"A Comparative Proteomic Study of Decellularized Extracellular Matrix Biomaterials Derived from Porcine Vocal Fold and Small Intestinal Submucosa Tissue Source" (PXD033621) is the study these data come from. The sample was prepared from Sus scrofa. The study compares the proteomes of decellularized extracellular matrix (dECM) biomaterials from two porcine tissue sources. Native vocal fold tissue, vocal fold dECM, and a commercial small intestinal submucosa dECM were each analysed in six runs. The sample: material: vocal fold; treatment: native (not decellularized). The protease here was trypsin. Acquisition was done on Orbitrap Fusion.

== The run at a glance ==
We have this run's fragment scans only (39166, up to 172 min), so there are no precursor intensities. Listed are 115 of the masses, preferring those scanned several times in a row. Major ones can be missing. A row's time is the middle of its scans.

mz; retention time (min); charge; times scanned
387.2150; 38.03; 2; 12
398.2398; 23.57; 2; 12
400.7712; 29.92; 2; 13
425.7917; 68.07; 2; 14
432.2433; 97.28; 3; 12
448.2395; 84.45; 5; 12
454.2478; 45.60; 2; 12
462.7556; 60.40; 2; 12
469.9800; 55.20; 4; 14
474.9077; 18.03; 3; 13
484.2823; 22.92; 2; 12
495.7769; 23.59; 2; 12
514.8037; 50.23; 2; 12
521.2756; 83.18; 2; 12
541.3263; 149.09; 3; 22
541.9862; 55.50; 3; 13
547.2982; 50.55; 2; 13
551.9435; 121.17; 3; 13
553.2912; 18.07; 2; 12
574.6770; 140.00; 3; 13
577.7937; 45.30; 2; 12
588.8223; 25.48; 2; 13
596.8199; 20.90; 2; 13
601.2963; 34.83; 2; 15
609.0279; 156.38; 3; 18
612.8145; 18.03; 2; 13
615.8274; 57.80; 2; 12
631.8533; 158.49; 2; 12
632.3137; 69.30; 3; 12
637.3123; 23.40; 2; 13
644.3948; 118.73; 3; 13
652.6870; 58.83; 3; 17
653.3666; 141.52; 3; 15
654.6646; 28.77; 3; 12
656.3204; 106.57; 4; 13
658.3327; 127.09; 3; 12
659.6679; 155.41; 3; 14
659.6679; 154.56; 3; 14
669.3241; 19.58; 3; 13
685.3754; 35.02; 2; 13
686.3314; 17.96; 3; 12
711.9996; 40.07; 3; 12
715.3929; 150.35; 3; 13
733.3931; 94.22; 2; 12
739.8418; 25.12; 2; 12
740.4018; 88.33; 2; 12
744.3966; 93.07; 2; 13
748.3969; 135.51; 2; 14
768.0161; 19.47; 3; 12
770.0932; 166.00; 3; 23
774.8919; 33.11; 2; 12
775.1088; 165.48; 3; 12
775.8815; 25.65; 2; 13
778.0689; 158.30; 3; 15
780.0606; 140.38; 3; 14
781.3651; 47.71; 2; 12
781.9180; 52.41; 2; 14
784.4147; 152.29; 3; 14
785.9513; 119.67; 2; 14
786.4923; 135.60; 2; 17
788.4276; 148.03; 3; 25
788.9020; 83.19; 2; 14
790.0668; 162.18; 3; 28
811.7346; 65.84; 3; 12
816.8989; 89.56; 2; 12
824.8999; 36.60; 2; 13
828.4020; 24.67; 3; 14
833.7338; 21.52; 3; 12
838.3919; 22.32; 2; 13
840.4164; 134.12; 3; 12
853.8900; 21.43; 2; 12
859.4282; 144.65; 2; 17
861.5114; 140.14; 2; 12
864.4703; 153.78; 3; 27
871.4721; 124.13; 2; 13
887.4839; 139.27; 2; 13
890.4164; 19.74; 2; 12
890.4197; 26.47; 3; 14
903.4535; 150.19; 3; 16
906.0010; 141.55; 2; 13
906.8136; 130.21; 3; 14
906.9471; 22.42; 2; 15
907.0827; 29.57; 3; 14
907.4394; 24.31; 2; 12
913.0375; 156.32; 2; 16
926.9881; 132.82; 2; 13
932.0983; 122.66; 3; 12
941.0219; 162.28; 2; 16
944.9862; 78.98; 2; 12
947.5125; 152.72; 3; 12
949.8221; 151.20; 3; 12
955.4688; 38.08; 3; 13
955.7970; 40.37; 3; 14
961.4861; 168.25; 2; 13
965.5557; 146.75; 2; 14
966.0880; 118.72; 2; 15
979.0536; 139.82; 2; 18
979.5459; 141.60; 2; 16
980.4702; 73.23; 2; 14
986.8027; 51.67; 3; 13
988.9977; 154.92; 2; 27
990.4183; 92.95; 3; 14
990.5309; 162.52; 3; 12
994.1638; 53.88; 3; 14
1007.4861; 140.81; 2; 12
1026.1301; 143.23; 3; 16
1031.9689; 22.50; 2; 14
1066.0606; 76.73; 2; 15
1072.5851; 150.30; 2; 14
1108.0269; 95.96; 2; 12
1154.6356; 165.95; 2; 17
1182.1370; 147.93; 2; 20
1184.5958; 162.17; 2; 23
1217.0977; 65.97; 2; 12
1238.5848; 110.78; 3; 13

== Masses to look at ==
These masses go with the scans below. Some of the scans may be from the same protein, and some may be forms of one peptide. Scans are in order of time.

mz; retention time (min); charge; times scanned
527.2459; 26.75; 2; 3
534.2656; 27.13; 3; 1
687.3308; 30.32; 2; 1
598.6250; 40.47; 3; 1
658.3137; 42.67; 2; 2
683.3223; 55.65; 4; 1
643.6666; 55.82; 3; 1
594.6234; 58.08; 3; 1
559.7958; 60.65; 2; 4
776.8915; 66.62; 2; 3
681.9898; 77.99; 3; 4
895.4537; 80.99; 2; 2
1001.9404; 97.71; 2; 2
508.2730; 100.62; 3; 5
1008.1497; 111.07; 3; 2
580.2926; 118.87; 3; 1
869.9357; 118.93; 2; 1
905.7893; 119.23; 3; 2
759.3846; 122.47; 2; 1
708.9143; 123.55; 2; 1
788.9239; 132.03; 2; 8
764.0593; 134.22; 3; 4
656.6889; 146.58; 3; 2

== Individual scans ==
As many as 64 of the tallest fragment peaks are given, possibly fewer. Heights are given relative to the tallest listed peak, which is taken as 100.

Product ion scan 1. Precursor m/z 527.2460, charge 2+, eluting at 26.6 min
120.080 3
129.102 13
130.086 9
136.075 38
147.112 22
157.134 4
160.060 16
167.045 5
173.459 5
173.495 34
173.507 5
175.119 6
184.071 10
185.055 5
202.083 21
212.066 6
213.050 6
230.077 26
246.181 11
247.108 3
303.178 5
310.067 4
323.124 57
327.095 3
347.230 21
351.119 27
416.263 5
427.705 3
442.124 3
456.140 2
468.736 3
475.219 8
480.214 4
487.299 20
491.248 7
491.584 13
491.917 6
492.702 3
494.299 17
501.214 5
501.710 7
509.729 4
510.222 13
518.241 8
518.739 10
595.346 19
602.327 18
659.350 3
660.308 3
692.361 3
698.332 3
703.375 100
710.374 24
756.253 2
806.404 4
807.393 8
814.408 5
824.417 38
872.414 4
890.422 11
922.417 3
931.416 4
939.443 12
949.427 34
Peaks accounted for: Imm-F (120.080), y1-H2O (129.102), y1-NH3 (130.086), y1 (147.112), a2 (202.083), b2-H2O (212.066), b2-NH3 (213.050), b2 (230.077), y2 (246.181), b3-NH3 (327.095), y3 (347.230), b4-NH3 (442.124), y4 (494.299), prec-H2O(2+) (518.241), prec-NH3(2+) (518.739), y5 (595.346), y6-H2O (692.361), y6 (710.374), y7-H2O (806.404), y7-NH3 (807.393), y7 (824.417), y8-NH3 (922.417), y8 (939.443)
ID: NDNDTFTVK - very strong

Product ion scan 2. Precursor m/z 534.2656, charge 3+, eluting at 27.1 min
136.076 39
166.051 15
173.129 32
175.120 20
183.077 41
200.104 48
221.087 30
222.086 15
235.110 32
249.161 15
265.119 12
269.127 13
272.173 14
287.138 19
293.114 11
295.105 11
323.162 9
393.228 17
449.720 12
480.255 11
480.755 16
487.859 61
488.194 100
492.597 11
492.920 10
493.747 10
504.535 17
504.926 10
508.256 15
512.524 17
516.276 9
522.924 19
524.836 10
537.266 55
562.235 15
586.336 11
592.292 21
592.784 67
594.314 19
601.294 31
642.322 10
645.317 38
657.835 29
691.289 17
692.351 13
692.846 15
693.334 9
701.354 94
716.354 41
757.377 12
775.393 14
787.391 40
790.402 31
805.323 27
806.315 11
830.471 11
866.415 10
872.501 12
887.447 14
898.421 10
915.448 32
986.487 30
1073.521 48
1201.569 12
Peaks accounted for: y1 (175.120), b2-NH3 (183.077), b2 (200.104), b3-H2O (269.127), b3 (287.138), y5(2+) (323.162), y3 (393.228), y8-NH3(2+) (449.720), y9(2+) (493.747), y4 (508.256), y10(2+) (537.266), y11-H2O(2+) (592.292), y11-NH3(2+) (592.784), y11(2+) (601.294), y5 (645.317), y12(2+) (657.835), y13-H2O(2+) (692.351), y13-NH3(2+) (692.846), y13(2+) (701.354), y6 (716.354), y7 (787.391), y8-NH3 (898.421), y8 (915.448), y9 (986.487), y10 (1073.521), y11 (1201.569)
ID: AQSLQSAQAAHDAFR - very strong

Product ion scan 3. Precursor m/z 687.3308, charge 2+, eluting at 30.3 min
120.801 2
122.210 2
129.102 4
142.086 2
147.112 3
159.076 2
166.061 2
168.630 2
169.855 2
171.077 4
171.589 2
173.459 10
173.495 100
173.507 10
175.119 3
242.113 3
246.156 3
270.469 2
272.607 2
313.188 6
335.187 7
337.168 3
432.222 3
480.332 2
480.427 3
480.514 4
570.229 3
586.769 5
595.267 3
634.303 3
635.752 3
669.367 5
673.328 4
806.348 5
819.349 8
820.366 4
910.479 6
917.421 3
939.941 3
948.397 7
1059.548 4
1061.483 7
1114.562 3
Peaks accounted for: y1 (175.119), y2 (246.156), b3 (313.188), y4 (432.222), y10(2+) (595.267), y7 (819.349), y8 (948.397), y9 (1061.483)
ID: LAQLEEEEGEAR - very strong

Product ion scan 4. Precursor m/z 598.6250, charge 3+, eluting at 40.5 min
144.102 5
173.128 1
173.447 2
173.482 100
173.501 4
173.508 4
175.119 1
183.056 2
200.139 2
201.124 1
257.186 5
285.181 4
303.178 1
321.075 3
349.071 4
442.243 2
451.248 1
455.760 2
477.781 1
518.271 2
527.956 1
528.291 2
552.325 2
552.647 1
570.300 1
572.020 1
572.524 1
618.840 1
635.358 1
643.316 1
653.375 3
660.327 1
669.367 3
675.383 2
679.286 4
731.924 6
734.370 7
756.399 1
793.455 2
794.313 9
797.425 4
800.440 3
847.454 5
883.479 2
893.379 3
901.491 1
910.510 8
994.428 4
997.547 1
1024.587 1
Peaks accounted for: y1 (175.119), y3 (303.178), b8-H2O(2+) (442.243), b8(2+) (451.248), y5 (518.271), b5 (552.325), b6-H2O (635.358), b6 (653.375), y6 (679.286), y7 (794.313), b7 (800.440), b8-H2O (883.479), y8 (893.379), b8 (901.491), y9 (994.428)
ID: ARVPQTFTVDC[+58.0055]SQAGR - very strong

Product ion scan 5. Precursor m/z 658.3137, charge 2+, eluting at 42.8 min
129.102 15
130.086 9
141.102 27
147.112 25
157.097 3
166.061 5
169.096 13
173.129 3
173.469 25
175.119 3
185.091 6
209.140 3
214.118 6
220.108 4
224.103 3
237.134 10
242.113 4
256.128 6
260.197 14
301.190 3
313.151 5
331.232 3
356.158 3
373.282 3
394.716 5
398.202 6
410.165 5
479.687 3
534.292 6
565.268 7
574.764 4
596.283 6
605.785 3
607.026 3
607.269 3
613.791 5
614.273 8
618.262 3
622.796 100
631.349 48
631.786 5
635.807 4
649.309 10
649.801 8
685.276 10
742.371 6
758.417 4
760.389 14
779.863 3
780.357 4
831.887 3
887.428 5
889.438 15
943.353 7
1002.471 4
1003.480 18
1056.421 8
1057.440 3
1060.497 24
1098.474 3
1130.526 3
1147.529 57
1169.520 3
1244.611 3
Peaks accounted for: y1-H2O (129.102), y1-NH3 (130.086), a2 (141.102), y1 (147.112), internal-PS-CO (157.097), b2 (169.096), internal-PS (185.091), internal-PSG-H2O (224.103), internal-PSG (242.113), b3 (256.128), y2 (260.197), b4 (313.151), internal-PSGN (356.158), y3 (373.282), b5-NH3 (410.165), y4 (534.292), y10-H2O(2+) (565.268), y11-H2O(2+) (613.791), y11-NH3(2+) (614.273), y11(2+) (622.796), y5 (631.349), prec-H2O(2+) (649.309), prec-NH3(2+) (649.801), b7 (685.276), y6-H2O (742.371), y6 (760.389), y7 (889.438), b9 (943.353), y8 (1003.480), b10 (1056.421), y9 (1060.497), y10 (1147.529), b11 (1169.520)
ID: APSGNEEPC[+58.0055]LLK - very strong

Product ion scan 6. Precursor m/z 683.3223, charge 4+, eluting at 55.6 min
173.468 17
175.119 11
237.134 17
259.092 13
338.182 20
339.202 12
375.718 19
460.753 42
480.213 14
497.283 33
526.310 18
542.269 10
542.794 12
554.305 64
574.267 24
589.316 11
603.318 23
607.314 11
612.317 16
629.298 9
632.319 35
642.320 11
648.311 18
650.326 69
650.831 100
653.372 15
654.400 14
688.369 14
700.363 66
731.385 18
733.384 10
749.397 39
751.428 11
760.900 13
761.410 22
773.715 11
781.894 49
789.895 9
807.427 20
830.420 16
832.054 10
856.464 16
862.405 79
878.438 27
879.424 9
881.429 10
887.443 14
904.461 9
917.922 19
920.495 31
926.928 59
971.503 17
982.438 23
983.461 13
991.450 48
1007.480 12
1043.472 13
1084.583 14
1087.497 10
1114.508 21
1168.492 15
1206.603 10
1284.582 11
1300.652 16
Peaks accounted for: y1 (175.119), b2 (237.134), internal-EE (259.092), b3 (338.182), y4 (526.310), y9(2+) (542.794), y10(2+) (607.314), b7-H2O (632.319), y11-NH3(2+) (642.320), b7 (650.326), y11(2+) (650.831), y5 (654.400), y12(2+) (700.363), b8-H2O (731.385), b8 (749.397), y6-H2O (751.428), y13(2+) (781.894), y22(3+) (832.054), y7 (856.464), y14(2+) (862.405), b9 (878.438), y15-H2O(2+) (917.922), y15(2+) (926.928), y8 (971.503), y16-H2O(2+) (982.438), y16(2+) (991.450), b10 (1007.480), y9 (1084.583), b11 (1168.492), y11 (1300.652)
ID: VHTPSGAVEEC[+58.0055]YVSELDSDKHTIR - very strong

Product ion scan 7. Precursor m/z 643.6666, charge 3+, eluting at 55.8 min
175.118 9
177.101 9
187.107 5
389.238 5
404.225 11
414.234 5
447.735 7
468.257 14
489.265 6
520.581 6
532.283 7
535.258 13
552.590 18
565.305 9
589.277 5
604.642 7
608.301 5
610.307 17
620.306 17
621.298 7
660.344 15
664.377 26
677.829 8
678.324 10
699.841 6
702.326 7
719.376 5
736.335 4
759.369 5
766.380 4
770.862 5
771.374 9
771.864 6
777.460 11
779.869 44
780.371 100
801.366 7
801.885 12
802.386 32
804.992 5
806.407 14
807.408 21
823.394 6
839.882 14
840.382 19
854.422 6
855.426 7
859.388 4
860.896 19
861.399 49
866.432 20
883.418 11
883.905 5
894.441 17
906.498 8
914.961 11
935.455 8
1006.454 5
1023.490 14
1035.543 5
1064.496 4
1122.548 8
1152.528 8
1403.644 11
Peaks accounted for: y1 (175.118), b7(2+) (389.238), y3 (404.225), b4 (468.257), y4 (532.283), b5 (565.305), y5 (660.344), b6 (664.377), b7 (777.460), y13-H2O(2+) (779.869), y13-NH3(2+) (780.371), y6 (807.408), y7 (894.441), b8 (906.498), y8-NH3 (1006.454), y8 (1023.490), b9 (1035.543), y9 (1152.528)
ID: RVPDPVLEESFQQTQR - very strong

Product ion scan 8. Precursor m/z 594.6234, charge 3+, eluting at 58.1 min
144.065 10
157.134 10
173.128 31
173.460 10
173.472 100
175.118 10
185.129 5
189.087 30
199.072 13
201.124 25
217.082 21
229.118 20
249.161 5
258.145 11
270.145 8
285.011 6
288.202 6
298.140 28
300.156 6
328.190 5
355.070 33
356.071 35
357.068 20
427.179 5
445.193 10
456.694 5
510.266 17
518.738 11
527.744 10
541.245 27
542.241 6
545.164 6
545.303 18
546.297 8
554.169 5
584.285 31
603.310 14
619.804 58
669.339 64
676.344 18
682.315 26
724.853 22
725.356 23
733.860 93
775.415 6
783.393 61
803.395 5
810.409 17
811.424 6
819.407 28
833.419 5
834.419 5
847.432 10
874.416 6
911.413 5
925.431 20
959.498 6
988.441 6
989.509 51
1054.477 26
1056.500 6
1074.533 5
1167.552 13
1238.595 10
Peaks accounted for: internal-AL-CO (157.134), internal-TV-CO (173.128), y1 (175.118), internal-AL (185.129), a2 (189.087), b2-H2O (199.072), internal-TV (201.124), b2 (217.082), internal-VE (229.118), b3-H2O (298.140), internal-EVA (300.156), b4-H2O (427.179), b4 (445.193), y4 (510.266), y9-H2O(2+) (518.738), y9(2+) (527.744), y10(2+) (584.285), y11(2+) (619.804), y12(2+) (669.339), y6 (682.315), y13-H2O(2+) (724.853), y13-H2O(2+)+i (725.356), y13(2+) (733.860), y14(2+) (783.393), y7 (810.409), y8 (925.431), y9 (1054.477), y10 (1167.552), y11 (1238.595)
ID: DTVEVALEDKGDSTFR - very strong

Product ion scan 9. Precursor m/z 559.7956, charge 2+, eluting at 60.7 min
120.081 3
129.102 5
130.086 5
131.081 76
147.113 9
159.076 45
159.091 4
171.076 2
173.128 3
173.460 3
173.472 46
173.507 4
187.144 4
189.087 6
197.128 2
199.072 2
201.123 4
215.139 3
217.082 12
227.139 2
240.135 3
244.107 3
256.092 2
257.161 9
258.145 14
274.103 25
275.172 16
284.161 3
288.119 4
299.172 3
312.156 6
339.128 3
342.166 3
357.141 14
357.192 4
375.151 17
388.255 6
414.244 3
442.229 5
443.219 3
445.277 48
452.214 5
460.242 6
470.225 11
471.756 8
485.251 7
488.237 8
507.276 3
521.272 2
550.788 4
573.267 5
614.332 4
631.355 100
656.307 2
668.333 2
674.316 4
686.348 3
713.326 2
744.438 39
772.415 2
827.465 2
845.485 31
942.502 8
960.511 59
Peaks accounted for: y1-H2O (129.102), y1-NH3 (130.086), a2 (131.081), y1 (147.113), b2 (159.076), Imm-W (159.091), internal-TL-CO (187.144), internal-DT-CO (189.087), internal-TL-H2O (197.128), internal-DT-H2O (199.072), internal-TL (215.139), internal-DT (217.082), internal-WG (244.107), b3-H2O (256.092), y2-H2O (257.161), y2-NH3 (258.145), b3 (274.103), y2 (275.172), internal-ADT (288.119), internal-GIQ (299.172), b4-H2O (357.141), internal-LWG (357.192), b4 (375.151), y3 (388.255), y7-H2O(2+) (414.244), y4 (445.277), a5 (460.242), b5-H2O (470.225), y8-H2O(2+) (471.756), internal-WGIQ (485.251), b5 (488.237), y9-H2O(2+) (507.276), prec-H2O(2+) (550.788), y5-NH3 (614.332), y5 (631.355), b6-H2O (656.307), b6 (674.316), b7-H2O (713.326), y6 (744.438), y7 (845.485), y8-H2O (942.502), y8 (960.511)
ID: SADTLWGIQK - very strong

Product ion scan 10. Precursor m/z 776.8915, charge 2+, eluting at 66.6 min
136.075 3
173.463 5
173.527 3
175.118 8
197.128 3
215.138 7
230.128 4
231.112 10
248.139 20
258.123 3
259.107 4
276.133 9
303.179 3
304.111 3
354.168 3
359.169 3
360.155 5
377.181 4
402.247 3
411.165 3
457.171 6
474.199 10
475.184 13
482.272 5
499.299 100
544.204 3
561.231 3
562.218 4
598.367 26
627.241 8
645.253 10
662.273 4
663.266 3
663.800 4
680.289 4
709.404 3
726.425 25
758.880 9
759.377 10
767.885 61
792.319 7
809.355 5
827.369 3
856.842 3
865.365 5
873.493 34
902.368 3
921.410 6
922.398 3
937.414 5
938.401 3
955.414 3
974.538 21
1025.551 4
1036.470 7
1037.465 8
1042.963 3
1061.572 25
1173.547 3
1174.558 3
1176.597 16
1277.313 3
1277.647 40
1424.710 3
Peaks accounted for: y1 (175.118), internal-VP (197.128), a2 (248.139), b2-H2O (258.123), b2-NH3 (259.107), b2 (276.133), y2 (303.179), internal-TDS (304.111), b3-H2O (359.169), b3-NH3 (360.155), b3 (377.181), y3 (402.247), b4-H2O (474.199), b4-NH3 (475.184), y4-NH3 (482.272), y4 (499.299), b5-H2O (561.231), b5-NH3 (562.218), y5 (598.367), b6-H2O (662.273), b6-NH3 (663.266), b6 (680.289), y6-NH3 (709.404), y6 (726.425), prec-H2O(2+) (767.885), b7-H2O (809.355), y7 (873.493), b8-H2O (937.414), b8 (955.414), y8 (974.538), b9-H2O (1036.470), b9-NH3 (1037.465), y9 (1061.572), y10 (1176.597), y11 (1277.647), y12 (1424.710)
ID: QFTDSTFQVPVQR - very strong

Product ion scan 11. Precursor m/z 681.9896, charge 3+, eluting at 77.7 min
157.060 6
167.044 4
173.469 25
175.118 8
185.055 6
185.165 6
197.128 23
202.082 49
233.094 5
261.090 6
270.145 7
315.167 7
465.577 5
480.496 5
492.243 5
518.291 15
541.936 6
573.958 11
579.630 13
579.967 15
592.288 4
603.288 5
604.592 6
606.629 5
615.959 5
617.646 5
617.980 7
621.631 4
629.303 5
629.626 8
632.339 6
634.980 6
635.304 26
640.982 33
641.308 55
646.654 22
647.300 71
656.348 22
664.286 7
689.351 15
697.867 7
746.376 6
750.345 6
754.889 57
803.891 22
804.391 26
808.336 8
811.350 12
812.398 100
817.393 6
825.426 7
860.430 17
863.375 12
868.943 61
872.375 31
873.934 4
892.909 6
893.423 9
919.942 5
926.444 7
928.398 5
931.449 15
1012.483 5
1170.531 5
Peaks accounted for: no assignments
ID: no confident match

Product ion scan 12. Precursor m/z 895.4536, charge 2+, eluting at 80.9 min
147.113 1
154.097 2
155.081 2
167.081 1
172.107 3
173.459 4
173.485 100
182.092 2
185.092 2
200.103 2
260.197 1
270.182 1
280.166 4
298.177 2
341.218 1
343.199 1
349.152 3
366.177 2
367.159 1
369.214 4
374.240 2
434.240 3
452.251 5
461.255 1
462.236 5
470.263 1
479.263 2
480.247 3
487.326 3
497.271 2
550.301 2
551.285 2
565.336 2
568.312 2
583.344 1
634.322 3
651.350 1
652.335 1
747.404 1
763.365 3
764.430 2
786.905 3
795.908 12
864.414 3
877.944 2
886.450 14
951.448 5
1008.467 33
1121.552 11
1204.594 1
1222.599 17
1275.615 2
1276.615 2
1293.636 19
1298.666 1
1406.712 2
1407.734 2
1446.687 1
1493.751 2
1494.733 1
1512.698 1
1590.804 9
Peaks accounted for: y1 (147.113), internal-PS-H2O (167.081), a2 (172.107), b2-H2O (182.092), internal-PS (185.092), b2 (200.103), y2 (260.197), internal-PSI-H2O (280.166), internal-PSI (298.177), internal-LNL (341.218), internal-ATIG (343.199), b4-H2O (366.177), b4-NH3 (367.159), internal-APSI (369.214), y3 (374.240), internal-PSIAT (470.263), b5-H2O (479.263), b5-NH3 (480.247), y4 (487.326), b5 (497.271), b6-H2O (550.301), b6-NH3 (551.285), b6 (568.312), internal-PSIATI (583.344), b7-H2O (651.350), b7-NH3 (652.335), y6 (763.365), b8-H2O (764.430), y15-H2O(2+) (786.905), y15(2+) (795.908), y7 (864.414), prec-H2O(2+) (886.450), y8 (951.448), y9 (1008.467), y10 (1121.552), y11-H2O (1204.594), y11 (1222.599), y12-H2O (1275.615), y12-NH3 (1276.615), y12 (1293.636), y13 (1406.712), y14 (1493.751), b15-H2O (1512.698), y15 (1590.804)
ID: QAPSIATIGSTC[+58.0055]DLNLK - very strong

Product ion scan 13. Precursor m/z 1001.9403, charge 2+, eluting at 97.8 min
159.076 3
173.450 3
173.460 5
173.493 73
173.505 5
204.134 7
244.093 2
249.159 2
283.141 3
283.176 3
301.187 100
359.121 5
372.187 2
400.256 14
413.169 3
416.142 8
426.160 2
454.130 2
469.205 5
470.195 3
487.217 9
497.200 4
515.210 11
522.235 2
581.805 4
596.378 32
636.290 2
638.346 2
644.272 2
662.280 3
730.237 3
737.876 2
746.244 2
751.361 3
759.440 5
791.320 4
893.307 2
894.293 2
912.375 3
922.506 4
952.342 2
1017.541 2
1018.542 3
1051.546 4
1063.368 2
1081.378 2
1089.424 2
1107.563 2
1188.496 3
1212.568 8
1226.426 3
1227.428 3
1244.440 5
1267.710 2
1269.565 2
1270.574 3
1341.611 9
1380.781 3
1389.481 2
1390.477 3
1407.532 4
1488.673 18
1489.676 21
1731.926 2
Peaks accounted for: a2 (159.076), y2 (204.134), b3 (244.093), y3-H2O (283.176), y3 (301.187), b4 (359.121), y4 (400.256), b5 (416.142), internal-C[+58.0055]EY (454.130), a6 (487.217), b6-H2O (497.200), b6 (515.210), y6 (596.378), b7-H2O (644.272), b7 (662.280), y7 (759.440), b8 (791.320), y8 (922.506), b9 (952.342), y9 (1051.546), b10-H2O (1063.368), b10 (1081.378), y10 (1212.568), b11-H2O (1226.426), b11-H2O+i (1227.428), b11 (1244.440), y11 (1341.611), b12-H2O (1389.481), b12-H2O+i (1390.477), y12 (1488.673), y12+i (1489.676)
ID: DAGDGVFEC[+58.0055]EYYPVVPGK - very strong

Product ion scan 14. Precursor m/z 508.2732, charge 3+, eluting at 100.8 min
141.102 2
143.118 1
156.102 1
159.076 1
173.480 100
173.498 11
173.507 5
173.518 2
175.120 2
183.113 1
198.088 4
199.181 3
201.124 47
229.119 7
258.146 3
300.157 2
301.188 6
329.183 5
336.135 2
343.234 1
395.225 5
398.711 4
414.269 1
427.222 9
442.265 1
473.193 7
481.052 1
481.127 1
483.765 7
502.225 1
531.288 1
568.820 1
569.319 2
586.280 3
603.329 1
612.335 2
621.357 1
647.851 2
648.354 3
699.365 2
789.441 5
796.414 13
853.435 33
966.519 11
Peaks accounted for: internal-AS (159.076), y1 (175.120), a2 (201.124), b2 (229.119), internal-SGL (258.146), b3 (300.157), internal-IASG (329.183), y2 (336.135), y6(2+) (398.711), y7(2+) (427.222), y3 (473.193), y8(2+) (483.765), y10(2+) (568.820), y10(2+)+i (569.319), y4 (586.280), y11-H2O(2+) (603.329), y11(2+) (612.335), y12(2+) (647.851), y12(2+)+i (648.354), y5 (699.365), y6 (796.414), y7 (853.435), y8 (966.519)
ID: DIASGLIGPLIHC[+58.0055]R - very strong

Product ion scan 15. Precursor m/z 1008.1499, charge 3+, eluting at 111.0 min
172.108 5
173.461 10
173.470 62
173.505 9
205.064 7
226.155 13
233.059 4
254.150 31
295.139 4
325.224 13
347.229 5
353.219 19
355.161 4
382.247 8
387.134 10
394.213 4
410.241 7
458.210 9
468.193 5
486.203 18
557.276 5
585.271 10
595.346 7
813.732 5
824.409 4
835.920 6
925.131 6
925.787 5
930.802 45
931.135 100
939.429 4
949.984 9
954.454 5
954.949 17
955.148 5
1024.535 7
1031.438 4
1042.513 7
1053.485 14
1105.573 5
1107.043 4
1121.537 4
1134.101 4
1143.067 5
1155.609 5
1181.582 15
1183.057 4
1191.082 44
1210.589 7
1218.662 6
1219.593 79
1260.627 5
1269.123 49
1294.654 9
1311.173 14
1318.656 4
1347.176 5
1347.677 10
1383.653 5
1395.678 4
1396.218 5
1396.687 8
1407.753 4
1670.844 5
Compared with scan 1, this peptide measures about 1968.95 Da heavier. Shared peaks include scan 1's y3, y5 and y7.
Peaks accounted for: a2 (205.064), b2 (233.059), internal-PGV (254.150), y3 (347.229), internal-PGVV (353.219), internal-GPAE (355.161), b4 (387.134), internal-PGVVG (410.241), a5 (458.210), b5-H2O (468.193), b5 (486.203), a6 (557.276), b6 (585.271), y5 (595.346), y7 (824.409), y26(3+) (930.802), y26(3+)+i (931.135), b10 (939.429), b20(2+) (1042.513), y9 (1053.485), y19(2+) (1107.043), y10 (1181.582), y21(2+) (1191.082), y22-H2O(2+) (1210.589), y22(2+) (1219.593), y23-NH3(2+) (1260.627), y23(2+) (1269.123), y11 (1294.654), y24(2+) (1318.656), y25(2+) (1347.176), y25(2+)+i (1347.677), y26(2+) (1395.678), y12 (1407.753)
ID: C[+58.0055]APGVVGPAEADIDFDIIKNDNDTFTVK - very strong

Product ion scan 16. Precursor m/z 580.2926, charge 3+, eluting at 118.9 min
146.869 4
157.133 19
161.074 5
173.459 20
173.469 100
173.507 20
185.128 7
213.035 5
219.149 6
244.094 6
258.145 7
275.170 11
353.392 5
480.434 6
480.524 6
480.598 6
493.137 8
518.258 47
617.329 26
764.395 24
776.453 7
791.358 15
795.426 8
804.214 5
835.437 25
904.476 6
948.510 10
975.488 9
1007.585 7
Peaks accounted for: a2 (157.133), b2 (185.128), internal-DQ (244.094), y2-NH3 (258.145), y2 (275.170), y5 (518.258), y6 (617.329), y7 (764.395), b8 (791.358), y8 (835.437), y9 (948.510), b10 (975.488)
ID: ALSDADAFLAFVGADQK - strong

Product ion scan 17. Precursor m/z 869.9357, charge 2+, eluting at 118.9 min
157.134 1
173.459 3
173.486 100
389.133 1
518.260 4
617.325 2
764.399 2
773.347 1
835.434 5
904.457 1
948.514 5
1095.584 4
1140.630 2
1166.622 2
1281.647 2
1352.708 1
The same neutral mass as scan 16, at another charge and at about the same time. Shared peaks include that scan's y5, y6, y7, y8 and y9.
Peaks accounted for: a2 (157.134), internal-SDAD (389.133), y5 (518.260), y6 (617.325), y7 (764.399), b8-H2O (773.347), y8 (835.434), b9 (904.457), y9 (948.514), y10 (1095.584), y11 (1166.622), y12 (1281.647), y13 (1352.708)
ID: ALSDADAFLAFVGADQK - very strong

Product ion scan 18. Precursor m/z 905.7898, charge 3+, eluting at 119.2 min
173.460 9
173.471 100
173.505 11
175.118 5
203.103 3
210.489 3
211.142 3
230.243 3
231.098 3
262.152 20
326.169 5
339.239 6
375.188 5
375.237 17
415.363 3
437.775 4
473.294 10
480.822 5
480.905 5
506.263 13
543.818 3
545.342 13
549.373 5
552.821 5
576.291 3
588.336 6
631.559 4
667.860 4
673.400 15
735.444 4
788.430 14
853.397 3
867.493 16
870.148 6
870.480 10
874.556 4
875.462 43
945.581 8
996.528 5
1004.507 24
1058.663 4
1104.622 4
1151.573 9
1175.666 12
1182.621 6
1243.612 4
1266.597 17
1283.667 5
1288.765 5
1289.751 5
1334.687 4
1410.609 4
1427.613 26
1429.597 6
Peaks accounted for: y1 (175.118), a2 (203.103), b2 (231.098), y2 (262.152), internal-PLK (339.239), y3 (375.237), b10-H2O(2+) (543.818), y5 (545.342), b10(2+) (552.821), y10(2+) (576.291), b11(2+) (588.336), y6 (673.400), y7 (788.430), y8 (875.462), y9 (1004.507), b10 (1104.622), y10 (1151.573), b11 (1175.666), y11 (1266.597), b12 (1288.765), y12 (1427.613)
ID: ETPLKPLPVEALC[+58.0055]DFESDQGLISR - very strong

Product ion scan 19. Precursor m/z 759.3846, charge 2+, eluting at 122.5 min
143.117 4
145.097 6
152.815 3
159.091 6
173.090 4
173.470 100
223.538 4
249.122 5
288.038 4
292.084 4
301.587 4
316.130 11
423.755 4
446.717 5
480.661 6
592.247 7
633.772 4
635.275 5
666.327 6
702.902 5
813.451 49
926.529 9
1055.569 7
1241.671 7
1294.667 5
Peaks accounted for: Imm-W (159.091), a2 (249.122), b4 (592.247), y7 (813.451), y8 (926.529), y9 (1055.569), y10 (1241.671)
ID: FEWELPLDEALR - strong

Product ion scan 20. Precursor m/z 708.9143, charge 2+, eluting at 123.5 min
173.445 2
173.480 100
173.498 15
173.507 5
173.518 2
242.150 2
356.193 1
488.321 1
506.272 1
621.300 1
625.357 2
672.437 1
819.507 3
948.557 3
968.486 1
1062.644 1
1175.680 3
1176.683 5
Peaks accounted for: b2 (242.150), b3 (356.193), y4 (488.321), y6 (672.437), y7 (819.507), y8 (948.557), y10 (1175.680), y10+i (1176.683)
ID: LQNLEFALSLLR - strong

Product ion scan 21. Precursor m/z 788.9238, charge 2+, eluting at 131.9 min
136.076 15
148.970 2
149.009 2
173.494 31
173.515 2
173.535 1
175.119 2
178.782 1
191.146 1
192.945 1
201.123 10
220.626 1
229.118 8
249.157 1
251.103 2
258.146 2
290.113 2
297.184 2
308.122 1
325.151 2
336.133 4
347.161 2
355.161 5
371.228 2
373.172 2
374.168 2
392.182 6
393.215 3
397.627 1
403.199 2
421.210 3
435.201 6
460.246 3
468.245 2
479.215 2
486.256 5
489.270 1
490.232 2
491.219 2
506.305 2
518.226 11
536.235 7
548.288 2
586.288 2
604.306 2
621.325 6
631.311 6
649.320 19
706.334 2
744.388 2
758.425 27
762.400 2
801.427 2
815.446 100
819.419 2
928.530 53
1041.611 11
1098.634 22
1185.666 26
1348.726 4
Peaks accounted for: Imm-Y (136.076), y1 (175.119), a2 (201.123), b2 (229.118), internal-YS (251.103), internal-SGL (258.146), internal-YSG-H2O (290.113), internal-YSG (308.122), y2 (336.133), internal-SGLI (371.228), b3-H2O (374.168), b3 (392.182), internal-LYSG (421.210), y3 (435.201), b4 (479.215), b5-H2O (518.226), b5 (536.235), y4 (548.288), a6 (621.325), b6-H2O (631.311), b6 (649.320), b7-H2O (744.388), y6 (758.425), b7 (762.400), y7 (815.446), b8 (819.419), y8 (928.530), y9 (1041.611), y10 (1098.634), y11 (1185.666), y12 (1348.726)
ID: DLYSGLIGPLIVC[+58.0055]R - very strong

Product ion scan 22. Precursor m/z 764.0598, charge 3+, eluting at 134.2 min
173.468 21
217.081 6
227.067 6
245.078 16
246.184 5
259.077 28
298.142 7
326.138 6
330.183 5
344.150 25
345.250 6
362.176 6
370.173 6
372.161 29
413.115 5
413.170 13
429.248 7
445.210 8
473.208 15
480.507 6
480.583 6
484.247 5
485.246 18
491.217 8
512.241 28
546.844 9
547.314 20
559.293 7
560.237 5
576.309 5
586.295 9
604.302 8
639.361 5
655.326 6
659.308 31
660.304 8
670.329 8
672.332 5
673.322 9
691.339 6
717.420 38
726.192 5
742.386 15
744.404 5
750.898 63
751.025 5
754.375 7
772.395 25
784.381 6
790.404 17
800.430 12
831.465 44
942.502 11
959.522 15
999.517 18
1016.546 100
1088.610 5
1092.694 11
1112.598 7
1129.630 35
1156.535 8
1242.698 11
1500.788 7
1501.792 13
Peaks accounted for: a2 (217.081), b2-H2O (227.067), b2 (245.078), y2 (246.184), internal-PC[+58.0055] (259.077), b3-H2O (326.138), b3 (344.150), y3 (345.250), internal-DVF (362.176), internal-PC[+58.0055]I (372.161), b4-H2O (473.208), internal-PC[+58.0055]IL (485.246), b4 (491.217), y5 (547.314), a5 (576.309), b5-H2O (586.295), b5 (604.302), internal-PC[+58.0055]ILGQ (670.329), b6-H2O (673.322), b6 (691.339), y7 (717.420), y14-NH3(2+) (742.386), y14(2+) (750.898), b7-H2O (772.395), b7 (790.404), y15(2+) (800.430), y8 (831.465), y9-NH3 (942.502), y9 (959.522), y10-NH3 (999.517), y10 (1016.546), y11-NH3 (1112.598), y11 (1129.630), y14 (1500.788)
ID: EDVFLSVPC[+58.0055]ILGQNGISDVVK - very strong

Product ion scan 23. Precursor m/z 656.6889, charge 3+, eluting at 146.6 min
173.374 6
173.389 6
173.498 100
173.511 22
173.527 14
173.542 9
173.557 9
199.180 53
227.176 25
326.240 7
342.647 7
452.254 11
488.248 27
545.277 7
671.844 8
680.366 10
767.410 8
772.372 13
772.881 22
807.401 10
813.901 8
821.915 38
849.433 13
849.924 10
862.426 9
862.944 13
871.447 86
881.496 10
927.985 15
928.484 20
Peaks accounted for: a2 (199.180), b2 (227.176), b3 (326.240), y11(2+) (671.844), y6 (767.410), y13(2+) (772.372), y14(2+) (821.915), y15-H2O(2+) (862.426), y15-NH3(2+) (862.944), y15(2+) (871.447), y16(2+) (927.985), y16(2+)+i (928.484)
ID: LLVVSNPVDILTYVAWK + a calcium ion in place of two protons (+37.947 Da) (site open) - weak

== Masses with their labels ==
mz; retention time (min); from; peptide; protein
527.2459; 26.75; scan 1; NDNDTFTVK; Filamin-C isoform b (A0A480U5F8)
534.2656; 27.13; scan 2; AQSLQSAQAAHDAFR; PPL
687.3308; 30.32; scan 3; LAQLEEEEGEAR; PPL
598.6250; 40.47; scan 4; ARVPQTFTVDC[+58.0055]SQAGR; Filamin-C isoform b (A0A480U5F8)
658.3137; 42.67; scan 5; APSGNEEPC[+58.0055]LLK; Filamin-C isoform b (A0A480U5F8)
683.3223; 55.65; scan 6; VHTPSGAVEEC[+58.0055]YVSELDSDKHTIR; Filamin-C isoform b (A0A480U5F8)
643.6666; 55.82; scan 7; RVPDPVLEESFQQTQR; PPL
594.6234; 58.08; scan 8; DTVEVALEDKGDSTFR; Filamin-C isoform b (A0A480U5F8)
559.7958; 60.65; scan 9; SADTLWGIQK; LDHA (or a close relative)
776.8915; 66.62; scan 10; QFTDSTFQVPVQR; Ceruloplasmin (I3VKE6)
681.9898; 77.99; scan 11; unlabelled; -
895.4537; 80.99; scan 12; QAPSIATIGSTC[+58.0055]DLNLK; Filamin-C isoform b (A0A480U5F8)
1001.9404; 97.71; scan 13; DAGDGVFEC[+58.0055]EYYPVVPGK; Filamin-C isoform b (A0A480U5F8)
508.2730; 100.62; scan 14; DIASGLIGPLIHC[+58.0055]R; Ceruloplasmin (I3VKE6)
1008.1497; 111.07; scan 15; C[+58.0055]APGVVGPAEADIDFDIIKNDNDTFTVK; Filamin-C isoform b (A0A480U5F8)
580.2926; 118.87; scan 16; ALSDADAFLAFVGADQK; Exportin-5 (A0A8D1AZF2)
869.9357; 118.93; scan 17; ALSDADAFLAFVGADQK; Exportin-5 (A0A8D1AZF2)
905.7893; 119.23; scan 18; ETPLKPLPVEALC[+58.0055]DFESDQGLISR; PPL
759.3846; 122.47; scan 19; FEWELPLDEALR; ESYT1
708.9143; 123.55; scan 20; LQNLEFALSLLR; PPL
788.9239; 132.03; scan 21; DLYSGLIGPLIVC[+58.0055]R; Ceruloplasmin (I3VKE6)
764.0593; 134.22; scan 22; EDVFLSVPC[+58.0055]ILGQNGISDVVK; LDHA
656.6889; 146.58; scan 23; LLVVSNPVDILTYVAWK and a calcium ion in place of two protons (+37.947 Da), position not fixed by the fragments (only a guess); LDHA, if the peptide is right

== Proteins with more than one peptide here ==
- Scans 1, 4, 5, 6, 8, 12, 13 and 15: 8 peptides of Filamin-C isoform b (A0A480U5F8). These scans cover residues 423-438, 528-545, 806-833, 1460-1475, 1951-1962, 2111-2127 and 2412-2435 of its 2693 residues.
- Scans 2, 3, 7, 18 and 20: 5 peptides of Periplakin (PPL, F1RK90). These scans cover residues 566-589, 892-906, 1027-1038, 1109-1124 and 1596-1607 of its 1925 residues.
- Scans 9 and 22: 2 peptides of L-lactate dehydrogenase A chain (LDHA, P00339). These scans cover residues 285-305 and 319-328 of its 332 residues. 1 of the peptides could also come from a close relative. Scan 23 may belong here too.
- Scans 10, 14 and 21: 3 peptides of Ceruloplasmin (I3VKE6). These scans cover residues 188-201, 786-798 and 888-901 of its 1100 residues.